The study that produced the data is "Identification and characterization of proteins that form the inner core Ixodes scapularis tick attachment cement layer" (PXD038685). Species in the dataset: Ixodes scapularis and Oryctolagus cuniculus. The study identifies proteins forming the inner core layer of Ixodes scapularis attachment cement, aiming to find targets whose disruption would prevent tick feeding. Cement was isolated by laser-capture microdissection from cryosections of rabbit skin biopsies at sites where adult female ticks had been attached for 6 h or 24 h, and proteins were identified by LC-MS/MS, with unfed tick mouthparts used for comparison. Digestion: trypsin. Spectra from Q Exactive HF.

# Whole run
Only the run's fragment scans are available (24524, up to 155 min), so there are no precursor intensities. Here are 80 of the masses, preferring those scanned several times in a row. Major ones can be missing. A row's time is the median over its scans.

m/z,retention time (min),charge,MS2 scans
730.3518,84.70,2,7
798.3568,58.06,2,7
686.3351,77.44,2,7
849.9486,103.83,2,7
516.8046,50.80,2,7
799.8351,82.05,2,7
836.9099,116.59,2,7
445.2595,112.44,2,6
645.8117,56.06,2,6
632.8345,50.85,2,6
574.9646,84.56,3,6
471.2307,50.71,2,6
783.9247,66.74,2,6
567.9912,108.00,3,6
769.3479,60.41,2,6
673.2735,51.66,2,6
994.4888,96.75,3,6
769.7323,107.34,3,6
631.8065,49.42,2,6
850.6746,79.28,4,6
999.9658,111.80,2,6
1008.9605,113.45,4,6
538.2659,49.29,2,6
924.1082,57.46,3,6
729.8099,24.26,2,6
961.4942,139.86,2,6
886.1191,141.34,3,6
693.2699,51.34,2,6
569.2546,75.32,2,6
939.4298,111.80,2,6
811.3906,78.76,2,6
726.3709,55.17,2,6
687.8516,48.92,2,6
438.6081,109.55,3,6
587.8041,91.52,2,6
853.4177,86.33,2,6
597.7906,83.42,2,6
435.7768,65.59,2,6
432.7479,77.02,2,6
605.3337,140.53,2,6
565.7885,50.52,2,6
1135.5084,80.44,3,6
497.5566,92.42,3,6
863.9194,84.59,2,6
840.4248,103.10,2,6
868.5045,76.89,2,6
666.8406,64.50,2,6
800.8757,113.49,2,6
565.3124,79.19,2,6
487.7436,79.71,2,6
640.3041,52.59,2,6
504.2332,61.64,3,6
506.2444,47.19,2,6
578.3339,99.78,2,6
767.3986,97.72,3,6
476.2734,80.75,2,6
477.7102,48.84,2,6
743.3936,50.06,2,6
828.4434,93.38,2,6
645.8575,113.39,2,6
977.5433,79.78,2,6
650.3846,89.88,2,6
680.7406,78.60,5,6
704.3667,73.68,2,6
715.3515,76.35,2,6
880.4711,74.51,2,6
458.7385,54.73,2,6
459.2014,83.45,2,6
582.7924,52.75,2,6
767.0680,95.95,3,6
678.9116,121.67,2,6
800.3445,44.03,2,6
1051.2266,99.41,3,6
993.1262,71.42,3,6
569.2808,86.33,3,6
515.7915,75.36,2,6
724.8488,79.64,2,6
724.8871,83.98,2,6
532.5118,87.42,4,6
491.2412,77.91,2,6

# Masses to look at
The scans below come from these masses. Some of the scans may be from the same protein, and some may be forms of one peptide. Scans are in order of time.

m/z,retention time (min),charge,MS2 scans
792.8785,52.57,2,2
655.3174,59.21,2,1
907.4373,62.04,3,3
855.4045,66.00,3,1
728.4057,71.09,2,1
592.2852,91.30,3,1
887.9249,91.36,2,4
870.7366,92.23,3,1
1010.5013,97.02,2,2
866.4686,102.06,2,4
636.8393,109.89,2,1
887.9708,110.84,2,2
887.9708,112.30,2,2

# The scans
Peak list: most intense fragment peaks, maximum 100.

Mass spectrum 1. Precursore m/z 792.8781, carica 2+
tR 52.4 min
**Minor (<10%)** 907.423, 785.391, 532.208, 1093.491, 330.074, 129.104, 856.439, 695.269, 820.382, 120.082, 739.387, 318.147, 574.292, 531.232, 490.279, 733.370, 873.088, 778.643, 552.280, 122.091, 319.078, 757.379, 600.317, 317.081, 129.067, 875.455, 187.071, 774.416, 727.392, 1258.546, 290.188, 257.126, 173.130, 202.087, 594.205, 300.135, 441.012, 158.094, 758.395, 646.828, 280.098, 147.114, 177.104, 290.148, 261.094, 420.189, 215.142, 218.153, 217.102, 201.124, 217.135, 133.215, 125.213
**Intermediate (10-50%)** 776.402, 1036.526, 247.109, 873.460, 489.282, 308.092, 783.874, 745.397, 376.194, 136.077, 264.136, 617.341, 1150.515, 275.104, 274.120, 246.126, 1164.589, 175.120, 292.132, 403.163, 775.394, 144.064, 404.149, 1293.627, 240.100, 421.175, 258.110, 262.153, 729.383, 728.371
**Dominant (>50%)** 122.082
Assignment: QYEQYQQQLNSR (0.99)
Source protein: Putative precatalytic spliceosome (A0A4D5RVF9)
Interpreted peaks: 175.12 (y1) | 262.15 (y2) | 376.19 (y3) | 489.28 (y4) | 617.34 (y5) | 745.40 (y6) | 873.46 (y7) | 1036.53 (y8) | 1164.59 (y9) | 1293.63 (y10) | 292.13 (b2) | 421.18 (b3) | 158.09 (y1-NH3) | 600.32 (y5-NH3) | 727.39 (y6-H2O) | 728.37 (y6-NH3) | 856.44 (y7-NH3) | 274.12 (b2-H2O) | 275.10 (b2-NH3) | 403.16 (b3-H2O) | 404.15 (b3-NH3) | 532.21 (b4-NH3) | 695.27 (b5-NH3) | 264.14 (a2) | 783.87 (precursor-H2O²⁺) | 240.10 (internal EQ-H2O) | 257.13 (internal QQ) | 258.11 (internal EQ) | 420.19 (internal QYQ) | 136.08 (imm(Y))

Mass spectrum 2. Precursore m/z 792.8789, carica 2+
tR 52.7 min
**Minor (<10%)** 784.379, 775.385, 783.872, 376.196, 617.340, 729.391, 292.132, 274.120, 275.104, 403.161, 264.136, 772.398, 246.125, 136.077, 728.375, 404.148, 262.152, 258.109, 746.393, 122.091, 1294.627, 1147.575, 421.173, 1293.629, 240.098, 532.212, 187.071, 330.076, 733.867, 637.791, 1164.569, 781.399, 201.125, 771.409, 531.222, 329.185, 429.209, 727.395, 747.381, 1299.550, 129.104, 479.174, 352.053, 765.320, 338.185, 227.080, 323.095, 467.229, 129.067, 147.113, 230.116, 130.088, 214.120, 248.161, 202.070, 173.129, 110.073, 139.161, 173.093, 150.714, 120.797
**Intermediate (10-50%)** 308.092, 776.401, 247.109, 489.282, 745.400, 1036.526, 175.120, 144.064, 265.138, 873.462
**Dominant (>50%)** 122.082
The same precursor as scan 1 and at about the same time. Recurring here: that scan's y2, y3, y4, y5, y6, y7, y8 and y10.
Assignment: QYEQYQQQLNSR (0.99)
Source protein: Putative precatalytic spliceosome (A0A4D5RVF9)
Interpreted peaks: 175.12 (y1) | 262.15 (y2) | 376.20 (y3) | 489.28 (y4) | 617.34 (y5) | 745.40 (y6) | 873.46 (y7) | 1036.53 (y8) | 1293.63 (y10) | 292.13 (b2) | 421.17 (b3) | 727.40 (y6-H2O) | 728.38 (y6-NH3) | 274.12 (b2-H2O) | 275.10 (b2-NH3) | 403.16 (b3-H2O) | 404.15 (b3-NH3) | 531.22 (b4-H2O) | 532.21 (b4-NH3) | 264.14 (a2) | 783.87 (precursor-H2O²⁺) | 136.08 (imm(Y)) | 784.38 (precursor-H2O²⁺ 13C) | 1294.63 (y10 13C)

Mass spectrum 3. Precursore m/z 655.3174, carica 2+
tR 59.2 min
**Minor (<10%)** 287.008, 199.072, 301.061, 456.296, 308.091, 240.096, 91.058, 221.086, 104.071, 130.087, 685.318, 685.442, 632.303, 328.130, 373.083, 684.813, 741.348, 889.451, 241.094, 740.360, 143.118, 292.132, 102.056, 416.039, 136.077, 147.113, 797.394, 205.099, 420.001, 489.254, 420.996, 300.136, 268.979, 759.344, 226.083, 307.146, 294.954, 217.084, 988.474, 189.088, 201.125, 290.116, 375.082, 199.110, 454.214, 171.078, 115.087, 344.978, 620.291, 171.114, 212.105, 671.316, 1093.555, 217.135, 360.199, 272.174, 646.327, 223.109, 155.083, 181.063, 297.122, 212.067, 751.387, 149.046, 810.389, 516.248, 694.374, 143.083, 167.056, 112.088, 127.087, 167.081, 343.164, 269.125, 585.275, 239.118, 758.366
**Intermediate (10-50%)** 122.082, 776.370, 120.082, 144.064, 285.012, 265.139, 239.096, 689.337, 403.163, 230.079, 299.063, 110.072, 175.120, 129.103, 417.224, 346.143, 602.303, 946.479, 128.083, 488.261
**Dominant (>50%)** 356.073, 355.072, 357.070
Assignment: ESFGLSSNAGANR (0.99)
Source protein: Putative conserved secreted protein (A0A4D5RCR3)
Interpreted peaks: 175.12 (y1) | 360.20 (y3) | 417.22 (y4) | 488.26 (y5) | 602.30 (y6) | 689.34 (y7) | 776.37 (y8) | 889.45 (y9) | 946.48 (y10) | 1093.56 (y11) | 217.08 (b2) | 585.28 (y6-NH3) | 671.32 (y7-H2O) | 758.37 (y8-H2O) | 759.34 (y8-NH3) | 199.07 (b2-H2O) | 346.14 (b3-H2O) | 403.16 (b4-H2O) | 516.25 (b5-H2O) | 102.06 (a1) | 189.09 (a2) | 292.13 (internal SFG) | 112.09 (imm(R-NH3)) | 120.08 (imm(F))

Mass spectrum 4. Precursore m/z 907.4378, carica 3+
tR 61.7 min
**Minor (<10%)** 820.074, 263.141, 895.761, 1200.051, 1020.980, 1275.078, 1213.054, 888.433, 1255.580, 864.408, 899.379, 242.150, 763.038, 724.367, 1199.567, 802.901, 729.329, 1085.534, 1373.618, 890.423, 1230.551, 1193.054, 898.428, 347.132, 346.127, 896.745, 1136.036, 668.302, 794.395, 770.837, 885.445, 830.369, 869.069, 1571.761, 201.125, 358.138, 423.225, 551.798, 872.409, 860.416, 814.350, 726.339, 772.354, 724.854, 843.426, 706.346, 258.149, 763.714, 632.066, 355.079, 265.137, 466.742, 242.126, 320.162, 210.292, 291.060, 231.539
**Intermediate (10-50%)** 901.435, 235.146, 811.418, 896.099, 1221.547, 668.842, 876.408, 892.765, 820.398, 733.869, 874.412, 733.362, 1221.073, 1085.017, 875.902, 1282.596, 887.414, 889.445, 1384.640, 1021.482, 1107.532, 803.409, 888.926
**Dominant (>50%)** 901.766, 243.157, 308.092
Assignment: VYGNTQTYGDRESFGLSSNAGANRR (0.90)
Source protein: Putative conserved secreted protein (A0A4D5RCR3)
Interpreted peaks: 423.23 (y8²⁺) | 466.74 (y9²⁺) | 551.80 (y11²⁺) | 668.84 (y13²⁺) | 733.36 (y14²⁺) | 811.42 (y15²⁺) | 874.41 (y24³⁺) | 263.14 (b2) | 320.16 (b3) | 1255.58 (b11) | 1384.64 (b12) | 1085.53 (y11-NH3) | 724.37 (y14-H2O²⁺) | 724.85 (y14-NH3²⁺) | 802.90 (y15-NH3²⁺) | 860.42 (y16-NH3²⁺) | 888.43 (y17-H2O²⁺) | 888.93 (y17-NH3²⁺) | 1020.98 (y19-NH3²⁺) | 1085.02 (y20-NH3²⁺) | 1221.07 (y23-NH3²⁺) | 235.15 (a2) | 901.44 (precursor-H2O³⁺) | 901.77 (precursor-NH3³⁺) | 258.15 (internal GLS) | 733.87 (y14²⁺ 13C) | 1021.48 (y19-NH3²⁺ 13C)

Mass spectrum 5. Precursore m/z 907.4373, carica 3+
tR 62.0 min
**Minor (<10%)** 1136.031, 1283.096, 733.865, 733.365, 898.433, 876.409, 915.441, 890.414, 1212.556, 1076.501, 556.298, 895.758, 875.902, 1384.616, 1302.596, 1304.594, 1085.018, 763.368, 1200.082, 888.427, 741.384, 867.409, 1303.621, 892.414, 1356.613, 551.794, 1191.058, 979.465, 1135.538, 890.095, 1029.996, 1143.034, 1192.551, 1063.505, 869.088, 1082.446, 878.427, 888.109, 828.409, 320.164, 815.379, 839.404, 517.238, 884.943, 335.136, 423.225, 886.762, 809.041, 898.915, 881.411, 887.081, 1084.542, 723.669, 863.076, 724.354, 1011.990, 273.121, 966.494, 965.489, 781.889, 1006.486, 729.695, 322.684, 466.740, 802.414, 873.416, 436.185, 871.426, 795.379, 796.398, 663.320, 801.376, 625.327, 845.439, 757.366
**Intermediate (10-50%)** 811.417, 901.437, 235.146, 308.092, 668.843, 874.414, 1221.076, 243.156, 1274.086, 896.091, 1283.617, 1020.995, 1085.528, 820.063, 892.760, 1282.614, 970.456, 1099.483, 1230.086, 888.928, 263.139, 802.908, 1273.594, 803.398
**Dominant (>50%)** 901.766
Same precursor as scan 4 and at about the same time. The peaks in common include scan 4's b12, y8²⁺, y9²⁺, y11²⁺, y13²⁺, y14²⁺, y15²⁺ and y24³⁺.
Assignment: VYGNTQTYGDRESFGLSSNAGANRR (0.99)
Source protein: Putative conserved secreted protein (A0A4D5RCR3)
Interpreted peaks: 322.68 (y6²⁺) | 845.44 (y8) | 423.23 (y8²⁺) | 466.74 (y9²⁺) | 551.79 (y11²⁺) | 625.33 (y12²⁺) | 668.84 (y13²⁺) | 733.37 (y14²⁺) | 811.42 (y15²⁺) | 820.06 (y23³⁺) | 874.41 (y24³⁺) | 263.14 (b2) | 320.16 (b3) | 663.32 (b6) | 1099.48 (b10) | 1384.62 (b12) | 1273.59 (b24²⁺) | 556.30 (y5-NH3) | 741.38 (y7-NH3) | 828.41 (y8-NH3) | 915.44 (y9-NH3) | 724.35 (y14-H2O²⁺) | 802.41 (y15-H2O²⁺) | 802.91 (y15-NH3²⁺) | 888.43 (y17-H2O²⁺) | 888.93 (y17-NH3²⁺) | 970.46 (y18-NH3²⁺) | 1021.00 (y19-NH3²⁺) | 1085.02 (y20-NH3²⁺) | 1135.54 (y21-NH3²⁺) | 1192.55 (y22-NH3²⁺) | 1221.08 (y23-NH3²⁺) | 1302.60 (y24-NH3²⁺) | 517.24 (b5-H2O) | 1082.45 (b10-NH3) | 235.15 (a2) | 901.44 (precursor-H2O³⁺) | 901.77 (precursor-NH3³⁺) | 273.12 (internal GNT) | 335.14 (internal YGN) | 436.19 (internal YGNT) | 733.87 (y14²⁺ 13C) | 1085.53 (y20-NH3²⁺ 13C) | 1136.03 (y21-NH3²⁺ 13C) | 1274.09 (b24²⁺ 13C)

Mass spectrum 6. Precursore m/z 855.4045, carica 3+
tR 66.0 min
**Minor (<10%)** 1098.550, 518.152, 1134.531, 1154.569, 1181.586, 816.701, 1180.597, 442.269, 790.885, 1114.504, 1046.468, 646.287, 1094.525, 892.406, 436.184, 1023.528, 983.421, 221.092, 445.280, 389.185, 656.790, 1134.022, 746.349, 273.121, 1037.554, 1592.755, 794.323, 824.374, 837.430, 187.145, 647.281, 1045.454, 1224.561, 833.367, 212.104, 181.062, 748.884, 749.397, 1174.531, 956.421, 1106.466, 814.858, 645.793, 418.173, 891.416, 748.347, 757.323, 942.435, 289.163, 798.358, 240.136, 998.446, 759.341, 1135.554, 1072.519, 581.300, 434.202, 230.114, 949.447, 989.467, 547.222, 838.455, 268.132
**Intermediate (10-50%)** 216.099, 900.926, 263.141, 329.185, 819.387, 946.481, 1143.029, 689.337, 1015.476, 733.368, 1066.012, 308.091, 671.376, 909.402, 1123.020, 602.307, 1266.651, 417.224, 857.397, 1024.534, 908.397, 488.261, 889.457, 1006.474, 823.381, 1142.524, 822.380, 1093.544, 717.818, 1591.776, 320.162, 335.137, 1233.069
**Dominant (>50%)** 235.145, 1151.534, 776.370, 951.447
Relative to scan 5, the neutral mass is about 156.10 Da lighter. The peaks in common include scan 5's b2 and b3. Moved by the same mass, divided by the ion's charge: scan 5's y8 to 689.34 (y7 here), y15²⁺ to 733.37 (y14²⁺ here), y24³⁺ to 822.38 (y23³⁺ here).
Assignment: VYGNTQTYGDRESFGLSSNAGANR (0.99)
Source protein: Putative conserved secreted protein (A0A4D5RCR3)
Interpreted peaks: 289.16 (y2) | 417.22 (y4) | 488.26 (y5) | 602.31 (y6) | 689.34 (y7) | 776.37 (y8) | 889.46 (y9) | 946.48 (y10) | 1093.54 (y11) | 733.37 (y14²⁺) | 790.89 (y15²⁺) | 819.39 (y16²⁺) | 900.93 (y17²⁺) | 951.45 (y18²⁺) | 1015.48 (y19²⁺) | 1066.01 (y20²⁺) | 1123.02 (y21²⁺) | 1151.53 (y22²⁺) | 1233.07 (y23²⁺) | 822.38 (y23³⁺) | 263.14 (b2) | 320.16 (b3) | 434.20 (b4) | 759.34 (y8-NH3) | 892.41 (y17-NH3²⁺) | 942.44 (y18-H2O²⁺) | 1006.47 (y19-H2O²⁺) | 1114.50 (y21-NH3²⁺) | 1142.52 (y22-H2O²⁺) | 1143.03 (y22-NH3²⁺) | 1224.56 (y23-NH3²⁺) | 646.29 (b6-NH3) | 746.35 (b7-H2O) | 235.15 (a2) | 212.10 (internal TQ-H2O) | 216.10 (internal NT) | 221.09 (internal YG) | 230.11 (internal TQ) | 273.12 (internal GNT) | 335.14 (internal YGN) | 436.18 (internal YGNT)

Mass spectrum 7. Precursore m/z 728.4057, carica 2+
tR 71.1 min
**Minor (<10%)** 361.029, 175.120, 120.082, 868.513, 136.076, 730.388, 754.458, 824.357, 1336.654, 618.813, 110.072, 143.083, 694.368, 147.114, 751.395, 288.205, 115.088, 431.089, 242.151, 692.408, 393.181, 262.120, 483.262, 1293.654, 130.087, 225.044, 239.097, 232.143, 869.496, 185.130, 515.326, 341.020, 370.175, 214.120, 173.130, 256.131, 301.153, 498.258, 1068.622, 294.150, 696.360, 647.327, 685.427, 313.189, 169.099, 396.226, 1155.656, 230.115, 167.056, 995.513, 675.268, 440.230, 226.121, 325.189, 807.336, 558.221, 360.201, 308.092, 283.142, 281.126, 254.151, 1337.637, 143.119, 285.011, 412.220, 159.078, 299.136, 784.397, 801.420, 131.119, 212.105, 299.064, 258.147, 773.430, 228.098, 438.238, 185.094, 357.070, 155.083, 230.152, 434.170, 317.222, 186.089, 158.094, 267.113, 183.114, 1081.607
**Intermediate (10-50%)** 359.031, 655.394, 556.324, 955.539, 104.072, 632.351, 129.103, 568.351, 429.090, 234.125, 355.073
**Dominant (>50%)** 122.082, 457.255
Assignment: AAASSLSNVVVPGAGR (0.99)
Source protein: Cuticular protein, putative (8023872, B7P321)
Interpreted peaks: 175.12 (y1) | 232.14 (y2) | 360.20 (y4) | 457.26 (y5) | 556.32 (y6) | 655.39 (y7) | 754.46 (y8) | 868.51 (y9) | 955.54 (y10) | 1068.62 (y11) | 1155.66 (y12) | 143.08 (b2) | 214.12 (b3) | 301.15 (b4) | 801.42 (b9) | 158.09 (y1-NH3) | 440.23 (y5-NH3) | 283.14 (b4-H2O) | 370.18 (b5-H2O) | 483.26 (b6-H2O) | 115.09 (a2) | 186.09 (internal GAG) | 212.11 (internal AAS-H2O) | 226.12 (internal PGA) | 230.12 (internal AAS) | 254.15 (internal VPG) | 313.19 (internal NVV) | 325.19 (internal VPGA)

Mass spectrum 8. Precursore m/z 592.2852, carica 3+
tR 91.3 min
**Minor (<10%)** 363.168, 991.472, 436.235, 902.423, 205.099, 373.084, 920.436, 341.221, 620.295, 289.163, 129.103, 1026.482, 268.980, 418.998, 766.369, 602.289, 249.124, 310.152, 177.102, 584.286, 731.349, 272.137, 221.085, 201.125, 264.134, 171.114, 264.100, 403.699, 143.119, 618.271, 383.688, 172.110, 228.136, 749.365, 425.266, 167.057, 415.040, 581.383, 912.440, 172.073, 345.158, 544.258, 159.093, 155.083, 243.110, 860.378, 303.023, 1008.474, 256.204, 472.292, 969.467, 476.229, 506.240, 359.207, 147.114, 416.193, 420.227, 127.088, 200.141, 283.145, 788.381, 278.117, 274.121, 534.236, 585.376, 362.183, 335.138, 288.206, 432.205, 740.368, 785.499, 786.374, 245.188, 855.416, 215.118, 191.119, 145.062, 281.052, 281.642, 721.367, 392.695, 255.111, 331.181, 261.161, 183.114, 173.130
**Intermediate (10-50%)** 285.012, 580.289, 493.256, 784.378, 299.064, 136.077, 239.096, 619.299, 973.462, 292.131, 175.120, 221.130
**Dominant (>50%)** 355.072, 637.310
Assignment: IGYGGPGFGGGAFGSGFNR (0.99)
Source protein: Putative conserved secreted protein (A0A4D5RCR3)
Interpreted peaks: 175.12 (y1) | 289.16 (y2) | 436.24 (y3) | 493.26 (y4) | 580.29 (y5) | 637.31 (y6) | 784.38 (y7) | 392.70 (y7²⁺) | 855.42 (y8) | 912.44 (y9) | 969.47 (y10) | 1026.48 (y11) | 171.11 (b2) | 749.37 (b8) | 920.44 (b11) | 991.47 (b12) | 272.14 (y2-NH3) | 476.23 (y4-NH3) | 281.64 (y5-H2O²⁺) | 619.30 (y6-H2O) | 310.15 (y6-H2O²⁺) | 766.37 (y7-H2O) | 383.69 (y7-H2O²⁺) | 1008.47 (y11-H2O) | 584.29 (b7-H2O) | 731.35 (b8-H2O) | 788.38 (b9-H2O) | 902.42 (b11-H2O) | 973.46 (b12-H2O) | 143.12 (a2) | 721.37 (a8) | 127.09 (internal GP-CO) | 145.06 (internal GS) | 155.08 (internal GP) | 172.07 (internal GGG) | 177.10 (internal GF-CO) | 205.10 (internal GF) | 243.11 (internal GGGA) | 274.12 (internal FGS-H2O) | 278.12 (internal GYG) | 292.13 (internal FGS) | 335.14 (internal GYGG) | 363.17 (internal AFGS) | 416.19 (internal PGFGG) | 136.08 (imm(Y))

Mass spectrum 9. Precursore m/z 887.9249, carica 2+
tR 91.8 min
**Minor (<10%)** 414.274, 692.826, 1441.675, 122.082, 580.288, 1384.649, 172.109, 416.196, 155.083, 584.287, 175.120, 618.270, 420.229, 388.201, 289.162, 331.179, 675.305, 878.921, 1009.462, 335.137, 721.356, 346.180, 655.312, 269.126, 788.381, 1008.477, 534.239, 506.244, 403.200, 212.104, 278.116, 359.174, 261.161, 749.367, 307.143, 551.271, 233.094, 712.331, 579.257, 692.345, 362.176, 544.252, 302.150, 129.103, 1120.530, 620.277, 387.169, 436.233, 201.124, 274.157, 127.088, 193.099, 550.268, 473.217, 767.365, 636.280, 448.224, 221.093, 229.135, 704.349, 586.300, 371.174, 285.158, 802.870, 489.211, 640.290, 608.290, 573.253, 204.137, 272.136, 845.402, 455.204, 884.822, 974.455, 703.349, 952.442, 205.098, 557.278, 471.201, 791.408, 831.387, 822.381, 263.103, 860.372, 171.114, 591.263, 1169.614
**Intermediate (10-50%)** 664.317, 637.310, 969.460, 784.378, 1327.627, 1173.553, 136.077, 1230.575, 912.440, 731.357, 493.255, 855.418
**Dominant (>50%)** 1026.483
Same neutral mass as scan 8, in a different charge state and at about the same time. Recurring here: that scan's y4, y5, y6, y7, y8, y9, y10 and y11.
Assignment: IGYGGPGFGGGAFGSGFNR (0.99)
Source protein: Putative conserved secreted protein (A0A4D5RCR3)
Interpreted peaks: 175.12 (y1) | 289.16 (y2) | 436.23 (y3) | 493.26 (y4) | 580.29 (y5) | 637.31 (y6) | 784.38 (y7) | 855.42 (y8) | 912.44 (y9) | 969.46 (y10) | 1026.48 (y11) | 1173.55 (y12) | 1230.58 (y13) | 1327.63 (y14) | 664.32 (y14²⁺) | 1384.65 (y15) | 692.83 (y15²⁺) | 1441.68 (y16) | 802.87 (y17²⁺) | 831.39 (y18²⁺) | 171.11 (b2) | 448.22 (b5) | 749.37 (b8) | 272.14 (y2-NH3) | 620.28 (y6-NH3) | 952.44 (y10-NH3) | 1008.48 (y11-H2O) | 1009.46 (y11-NH3) | 655.31 (y14-H2O²⁺) | 712.33 (y16-H2O²⁺) | 822.38 (y18-H2O²⁺) | 584.29 (b7-H2O) | 731.36 (b8-H2O) | 788.38 (b9-H2O) | 845.40 (b10-H2O) | 1120.53 (b13-H2O) | 420.23 (a5) | 878.92 (precursor-H2O²⁺) | 127.09 (internal GP-CO) | 155.08 (internal GP) | 193.10 (internal GY-CO) | 205.10 (internal GF) | 212.10 (internal GGP) | 221.09 (internal GY) | 269.13 (internal GGPG) | 278.12 (internal GYG) | 302.15 (internal PGF) | 335.14 (internal GYGG) | 359.17 (internal GPGF) | 416.20 (internal PGFGG) | 473.22 (internal PGFGGG) | 136.08 (imm(Y))

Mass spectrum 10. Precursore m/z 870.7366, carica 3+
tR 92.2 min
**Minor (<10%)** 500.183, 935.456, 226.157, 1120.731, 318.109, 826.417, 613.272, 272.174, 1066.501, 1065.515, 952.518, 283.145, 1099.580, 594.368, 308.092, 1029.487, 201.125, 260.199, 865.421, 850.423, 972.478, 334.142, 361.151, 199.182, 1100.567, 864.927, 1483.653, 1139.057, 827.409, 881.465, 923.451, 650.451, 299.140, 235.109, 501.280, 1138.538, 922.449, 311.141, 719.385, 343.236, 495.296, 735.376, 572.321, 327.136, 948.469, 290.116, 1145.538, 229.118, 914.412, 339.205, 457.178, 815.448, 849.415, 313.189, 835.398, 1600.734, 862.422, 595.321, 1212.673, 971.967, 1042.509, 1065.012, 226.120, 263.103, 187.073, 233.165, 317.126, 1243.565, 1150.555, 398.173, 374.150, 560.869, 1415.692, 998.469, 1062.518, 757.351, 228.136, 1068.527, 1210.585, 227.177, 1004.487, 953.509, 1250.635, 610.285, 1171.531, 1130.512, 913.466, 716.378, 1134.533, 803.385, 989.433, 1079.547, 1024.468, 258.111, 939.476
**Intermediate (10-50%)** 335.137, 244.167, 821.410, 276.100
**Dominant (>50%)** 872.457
Assignment: NGYFADVDNNC(+57.02)QIFHVC(+57.02)NVVPK (0.99)
Source protein: Cuticular protein, putative (8023872, B7P321)
Interpreted peaks: 244.17 (y2) | 343.24 (y3) | 716.38 (y6) | 815.45 (y7) | 952.52 (y8) | 1099.58 (y9) | 1212.67 (y10) | 864.93 (y14²⁺) | 922.45 (y15²⁺) | 971.97 (y16²⁺) | 1029.49 (y17²⁺) | 1065.01 (y18²⁺) | 1138.54 (y19²⁺) | 335.14 (b3) | 226.16 (y2-H2O) | 317.13 (b3-H2O) | 318.11 (b3-NH3) | 313.19 (internal NVV) | 334.14 (internal FAD) | 374.15 (internal VC(+57.02)N)

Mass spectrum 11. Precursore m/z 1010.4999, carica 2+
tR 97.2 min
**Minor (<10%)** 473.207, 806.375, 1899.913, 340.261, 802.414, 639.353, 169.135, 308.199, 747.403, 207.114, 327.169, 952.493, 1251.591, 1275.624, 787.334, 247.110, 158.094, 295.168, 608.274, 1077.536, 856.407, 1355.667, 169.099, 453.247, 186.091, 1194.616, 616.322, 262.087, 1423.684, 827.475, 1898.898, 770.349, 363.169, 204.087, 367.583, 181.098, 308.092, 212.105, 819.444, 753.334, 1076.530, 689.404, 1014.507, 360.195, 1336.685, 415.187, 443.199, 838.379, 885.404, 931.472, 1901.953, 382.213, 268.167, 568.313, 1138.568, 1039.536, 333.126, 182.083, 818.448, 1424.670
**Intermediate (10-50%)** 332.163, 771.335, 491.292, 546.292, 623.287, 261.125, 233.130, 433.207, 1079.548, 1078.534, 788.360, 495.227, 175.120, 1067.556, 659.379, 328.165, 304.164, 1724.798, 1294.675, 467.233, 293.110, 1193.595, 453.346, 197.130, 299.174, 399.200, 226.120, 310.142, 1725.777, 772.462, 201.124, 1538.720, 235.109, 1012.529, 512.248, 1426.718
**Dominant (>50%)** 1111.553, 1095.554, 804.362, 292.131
Assignment: not identified

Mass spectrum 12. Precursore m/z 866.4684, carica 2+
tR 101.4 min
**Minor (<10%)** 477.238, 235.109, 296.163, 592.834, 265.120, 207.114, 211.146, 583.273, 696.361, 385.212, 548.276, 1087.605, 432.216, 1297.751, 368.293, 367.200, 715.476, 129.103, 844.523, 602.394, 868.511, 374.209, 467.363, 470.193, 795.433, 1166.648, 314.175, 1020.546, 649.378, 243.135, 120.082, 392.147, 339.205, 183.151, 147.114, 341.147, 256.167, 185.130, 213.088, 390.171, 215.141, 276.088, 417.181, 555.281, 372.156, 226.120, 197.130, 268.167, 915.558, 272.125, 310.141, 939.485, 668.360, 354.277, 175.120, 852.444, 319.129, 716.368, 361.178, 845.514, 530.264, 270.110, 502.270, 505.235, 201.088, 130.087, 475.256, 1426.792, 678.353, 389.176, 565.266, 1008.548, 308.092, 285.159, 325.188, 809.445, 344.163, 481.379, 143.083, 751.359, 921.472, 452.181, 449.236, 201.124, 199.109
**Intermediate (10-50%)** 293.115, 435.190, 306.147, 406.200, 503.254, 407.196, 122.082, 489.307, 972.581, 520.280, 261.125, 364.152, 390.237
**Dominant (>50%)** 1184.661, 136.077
Assignment: AAYELPDGAELLVGSVK (0.99)
Source protein: Cuticular protein, putative (8023872, B7P321)
Interpreted peaks: 147.11 (y1) | 390.24 (y4) | 489.31 (y5) | 602.39 (y6) | 715.48 (y7) | 844.52 (y8) | 915.56 (y9) | 972.58 (y10) | 1087.61 (y11) | 1184.66 (y12) | 592.83 (y12²⁺) | 1297.75 (y13) | 649.38 (y13²⁺) | 1426.79 (y14) | 795.43 (y15²⁺) | 143.08 (b2) | 306.15 (b3) | 435.19 (b4) | 548.28 (b5) | 129.10 (y1-H2O) | 130.09 (y1-NH3) | 1166.65 (y12-H2O) | 417.18 (b4-H2O) | 530.26 (b5-H2O) | 407.20 (a4) | 520.28 (a5) | 183.15 (internal LP-CO) | 201.09 (internal AE) | 207.11 (internal AY-CO) | 211.15 (internal LP) | 213.09 (internal PD) | 215.14 (internal EL-CO) | 235.11 (internal AY) | 243.14 (internal EL) | 265.12 (internal YE-CO) | 270.11 (internal PDG) | 293.12 (internal YE) | 296.16 (internal AEL-H2O) | 314.18 (internal AEL) | 341.15 (internal PDGA) | 364.15 (internal AYE) | 406.20 (internal YEL) | 470.19 (internal PDGAE) | 477.24 (internal AYEL) | 503.25 (internal YELP) | 583.27 (internal PDGAEL) | 136.08 (imm(Y))

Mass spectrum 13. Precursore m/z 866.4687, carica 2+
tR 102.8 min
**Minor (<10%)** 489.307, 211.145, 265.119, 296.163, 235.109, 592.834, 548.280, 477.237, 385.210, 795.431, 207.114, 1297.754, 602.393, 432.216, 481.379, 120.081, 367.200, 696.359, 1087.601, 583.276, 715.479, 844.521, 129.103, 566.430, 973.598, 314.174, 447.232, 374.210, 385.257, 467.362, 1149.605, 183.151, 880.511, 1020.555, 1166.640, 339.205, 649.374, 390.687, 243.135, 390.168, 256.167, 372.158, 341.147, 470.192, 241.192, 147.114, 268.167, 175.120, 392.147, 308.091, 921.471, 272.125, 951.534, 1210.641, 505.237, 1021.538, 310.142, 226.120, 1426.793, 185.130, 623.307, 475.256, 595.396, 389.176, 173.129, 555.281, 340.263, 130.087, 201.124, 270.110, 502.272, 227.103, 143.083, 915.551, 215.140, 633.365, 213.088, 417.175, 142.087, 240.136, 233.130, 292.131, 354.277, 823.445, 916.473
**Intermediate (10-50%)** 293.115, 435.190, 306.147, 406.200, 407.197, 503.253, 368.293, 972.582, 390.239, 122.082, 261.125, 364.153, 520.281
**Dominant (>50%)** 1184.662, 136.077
The same precursor as scan 12. The peaks in common include that scan's y10, y11, y12, y12²⁺, y13, y13²⁺, y14 and y15²⁺.
Assignment: AAYELPDGAELLVGSVK (0.99)
Source protein: Cuticular protein, putative (8023872, B7P321)
Interpreted peaks: 147.11 (y1) | 390.24 (y4) | 489.31 (y5) | 602.39 (y6) | 715.48 (y7) | 844.52 (y8) | 915.55 (y9) | 972.58 (y10) | 1087.60 (y11) | 1184.66 (y12) | 592.83 (y12²⁺) | 1297.75 (y13) | 649.37 (y13²⁺) | 1426.79 (y14) | 795.43 (y15²⁺) | 143.08 (b2) | 306.15 (b3) | 435.19 (b4) | 548.28 (b5) | 129.10 (y1-H2O) | 130.09 (y1-NH3) | 1166.64 (y12-H2O) | 417.18 (b4-H2O) | 407.20 (a4) | 520.28 (a5) | 183.15 (internal LP-CO) | 207.11 (internal AY-CO) | 211.15 (internal LP) | 213.09 (internal PD) | 215.14 (internal EL-CO) | 235.11 (internal AY) | 243.14 (internal EL) | 265.12 (internal YE-CO) | 270.11 (internal PDG) | 293.12 (internal YE) | 296.16 (internal AEL-H2O) | 314.17 (internal AEL) | 341.15 (internal PDGA) | 364.15 (internal AYE) | 406.20 (internal YEL) | 470.19 (internal PDGAE) | 477.24 (internal AYEL) | 503.25 (internal YELP) | 583.28 (internal PDGAEL) | 136.08 (imm(Y))

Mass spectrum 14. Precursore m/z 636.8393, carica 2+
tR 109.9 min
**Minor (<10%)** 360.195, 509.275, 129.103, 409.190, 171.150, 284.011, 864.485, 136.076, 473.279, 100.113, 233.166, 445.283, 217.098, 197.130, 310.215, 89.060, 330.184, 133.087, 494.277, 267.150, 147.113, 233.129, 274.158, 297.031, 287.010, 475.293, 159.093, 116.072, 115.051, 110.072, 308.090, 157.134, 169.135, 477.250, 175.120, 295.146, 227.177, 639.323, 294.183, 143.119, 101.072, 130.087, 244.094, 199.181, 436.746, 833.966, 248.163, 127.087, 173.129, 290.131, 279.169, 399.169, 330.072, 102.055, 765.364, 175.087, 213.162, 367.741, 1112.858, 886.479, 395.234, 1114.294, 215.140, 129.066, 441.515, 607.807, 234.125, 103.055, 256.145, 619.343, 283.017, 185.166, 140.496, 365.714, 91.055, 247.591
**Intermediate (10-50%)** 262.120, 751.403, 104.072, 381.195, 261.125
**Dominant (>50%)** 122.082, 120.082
Assignment: GGFFILEGGTFK (0.99)
Source protein: Putative selenium-binding protein 1-a (A0A4D5RMH1)
Interpreted peaks: 147.11 (y1) | 294.18 (y2) | 395.23 (y3) | 509.28 (y5) | 751.40 (y7) | 864.49 (y8) | 115.05 (b2) | 262.12 (b3) | 409.19 (b4) | 129.10 (y1-H2O) | 130.09 (y1-NH3) | 234.13 (a3) | 381.20 (a4) | 244.09 (internal EGG) | 102.06 (imm(E)) | 120.08 (imm(F))

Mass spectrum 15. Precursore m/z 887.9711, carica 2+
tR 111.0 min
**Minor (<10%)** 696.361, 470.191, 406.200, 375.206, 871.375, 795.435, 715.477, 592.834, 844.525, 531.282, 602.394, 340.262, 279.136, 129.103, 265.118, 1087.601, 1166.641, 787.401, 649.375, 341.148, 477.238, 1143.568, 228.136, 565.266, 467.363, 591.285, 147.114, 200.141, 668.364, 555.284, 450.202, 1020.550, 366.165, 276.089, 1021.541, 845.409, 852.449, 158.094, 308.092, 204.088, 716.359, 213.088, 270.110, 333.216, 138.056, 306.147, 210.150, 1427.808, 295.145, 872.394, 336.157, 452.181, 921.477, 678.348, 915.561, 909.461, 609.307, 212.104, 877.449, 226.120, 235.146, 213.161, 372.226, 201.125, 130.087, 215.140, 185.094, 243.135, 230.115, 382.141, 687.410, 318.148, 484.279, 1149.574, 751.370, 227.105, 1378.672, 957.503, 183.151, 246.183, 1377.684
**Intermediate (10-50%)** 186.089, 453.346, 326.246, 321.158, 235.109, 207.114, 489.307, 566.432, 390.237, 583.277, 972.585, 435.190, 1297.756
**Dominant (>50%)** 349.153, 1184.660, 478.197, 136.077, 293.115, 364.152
Against scan 13, this peptide measures about 43.00 Da heavier. Recurring here: that scan's y9, y10, y11, y12, y12²⁺, y13, y13²⁺ and y15²⁺. Moved by the same mass: scan 13's b2 to 186.09, b3 to 349.15, b4 to 478.20, b5 to 591.29.
Assignment: (+43.01)-AAYELPDGAELLVGSVK (0.90)
Source protein: Cuticular protein, putative (8023872, B7P321)
Interpreted peaks: 147.11 (y1) | 246.18 (y2) | 333.22 (y3) | 390.24 (y4) | 489.31 (y5) | 602.39 (y6) | 715.48 (y7) | 844.53 (y8) | 915.56 (y9) | 972.59 (y10) | 1087.60 (y11) | 1184.66 (y12) | 592.83 (y12²⁺) | 1297.76 (y13) | 649.38 (y13²⁺) | 795.44 (y15²⁺) | 186.09 (b2) | 349.15 (b3) | 478.20 (b4) | 591.29 (b5) | 129.10 (y1-H2O) | 130.09 (y1-NH3) | 372.23 (y4-H2O) | 1166.64 (y12-H2O) | 158.09 (a2) | 321.16 (a3) | 450.20 (a4) | 185.09 (internal PD-CO) | 207.11 (internal AY-CO) | 213.09 (internal PD) | 213.16 (internal LV) | 215.14 (internal EL-CO) | 235.11 (internal AY) | 243.14 (internal EL) | 265.12 (internal YE-CO) | 270.11 (internal PDG) | 293.12 (internal YE) | 326.25 (internal LLV) | 341.15 (internal PDGA) | 364.15 (internal AYE) | 406.20 (internal YEL) | 470.19 (internal PDGAE) | 477.24 (internal AYEL) | 583.28 (internal PDGAEL) | 136.08 (imm(Y))

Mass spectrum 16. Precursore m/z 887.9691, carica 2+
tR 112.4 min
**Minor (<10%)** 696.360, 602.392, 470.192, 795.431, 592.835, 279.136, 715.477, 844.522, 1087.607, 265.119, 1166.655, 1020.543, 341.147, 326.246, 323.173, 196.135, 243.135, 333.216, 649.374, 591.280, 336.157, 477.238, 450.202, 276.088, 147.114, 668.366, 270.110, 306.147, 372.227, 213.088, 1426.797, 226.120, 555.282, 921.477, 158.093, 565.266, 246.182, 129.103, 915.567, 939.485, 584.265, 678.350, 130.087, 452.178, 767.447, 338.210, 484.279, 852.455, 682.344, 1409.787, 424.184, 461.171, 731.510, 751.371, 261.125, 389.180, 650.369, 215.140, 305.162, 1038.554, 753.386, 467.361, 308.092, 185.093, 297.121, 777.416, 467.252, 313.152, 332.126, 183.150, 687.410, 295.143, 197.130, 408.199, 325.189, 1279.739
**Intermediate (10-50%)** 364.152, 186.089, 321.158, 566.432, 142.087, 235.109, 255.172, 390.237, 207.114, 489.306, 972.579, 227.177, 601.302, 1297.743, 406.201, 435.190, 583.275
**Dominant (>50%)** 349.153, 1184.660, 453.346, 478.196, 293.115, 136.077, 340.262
Same precursor as scan 15. Recurring here: that scan's y9, y10, y11, y12, y12²⁺, y13, y13²⁺ and y15²⁺.
Assignment: (+43.01)-AAYELPDGAELLVGSVK (0.85); else something unlisted (0.15)
Source protein: Cuticular protein, putative (8023872, B7P321)
Interpreted peaks: 147.11 (y1) | 246.18 (y2) | 333.22 (y3) | 390.24 (y4) | 489.31 (y5) | 602.39 (y6) | 715.48 (y7) | 844.52 (y8) | 915.57 (y9) | 972.58 (y10) | 1087.61 (y11) | 1184.66 (y12) | 592.84 (y12²⁺) | 1297.74 (y13) | 649.37 (y13²⁺) | 1426.80 (y14) | 795.43 (y15²⁺) | 186.09 (b2) | 349.15 (b3) | 478.20 (b4) | 591.28 (b5) | 129.10 (y1-H2O) | 130.09 (y1-NH3) | 372.23 (y4-H2O) | 1166.66 (y12-H2O) | 1279.74 (y13-H2O) | 158.09 (a2) | 321.16 (a3) | 450.20 (a4) | 185.09 (internal PD-CO) | 207.11 (internal AY-CO) | 213.09 (internal PD) | 215.14 (internal EL-CO) | 227.18 (internal LL) | 235.11 (internal AY) | 243.14 (internal EL) | 265.12 (internal YE-CO) | 270.11 (internal PDG) | 293.12 (internal YE) | 326.25 (internal LLV) | 341.15 (internal PDGA) | 364.15 (internal AYE) | 406.20 (internal YEL) | 470.19 (internal PDGAE) | 477.24 (internal AYEL) | 583.28 (internal PDGAEL) | 136.08 (imm(Y))

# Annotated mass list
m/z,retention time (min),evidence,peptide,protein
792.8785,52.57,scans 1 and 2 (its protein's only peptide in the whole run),QYEQYQQQLNSR,Putative precatalytic spliceosome (A0A4D5RVF9) (rests on one peptide)
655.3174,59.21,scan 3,ESFGLSSNAGANR,Putative conserved secreted protein (A0A4D5RCR3)
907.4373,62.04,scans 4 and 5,VYGNTQTYGDRESFGLSSNAGANRR,Putative conserved secreted protein (A0A4D5RCR3)
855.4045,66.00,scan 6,VYGNTQTYGDRESFGLSSNAGANR,Putative conserved secreted protein (A0A4D5RCR3)
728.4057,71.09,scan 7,AAASSLSNVVVPGAGR,"Cuticular protein, putative (B7P321)"
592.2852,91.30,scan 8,IGYGGPGFGGGAFGSGFNR,Putative conserved secreted protein (A0A4D5RCR3)
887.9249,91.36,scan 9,IGYGGPGFGGGAFGSGFNR,Putative conserved secreted protein (A0A4D5RCR3)
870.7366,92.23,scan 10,NGYFADVDNNC(+57.02)QIFHVC(+57.02)NVVPK,"Cuticular protein, putative (B7P321)"
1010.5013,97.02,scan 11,unassigned,-
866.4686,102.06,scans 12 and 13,AAYELPDGAELLVGSVK,"Cuticular protein, putative (B7P321)"
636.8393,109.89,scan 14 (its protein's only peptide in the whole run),GGFFILEGGTFK,Putative selenium-binding protein 1-a (A0A4D5RMH1) (rests on one peptide)
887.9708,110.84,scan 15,(+43.01)-AAYELPDGAELLVGSVK,"Cuticular protein, putative (B7P321)"
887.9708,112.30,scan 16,(+43.01)-AAYELPDGAELLVGSVK,"Cuticular protein, putative (B7P321)"

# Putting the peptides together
- Scans 3, 4, 5, 6, 8 and 9: 4 peptides of Putative conserved secreted protein (A0A4D5RCR3). These scans cover residues 41-59 and 88-112 of its 142 residues.
- Scans 7, 10, 12, 13, 15 and 16: 3 peptides of Cuticular protein, putative (8023872, B7P321). These scans cover residues 22-38, 47-68 and 142-157 of its 163 residues.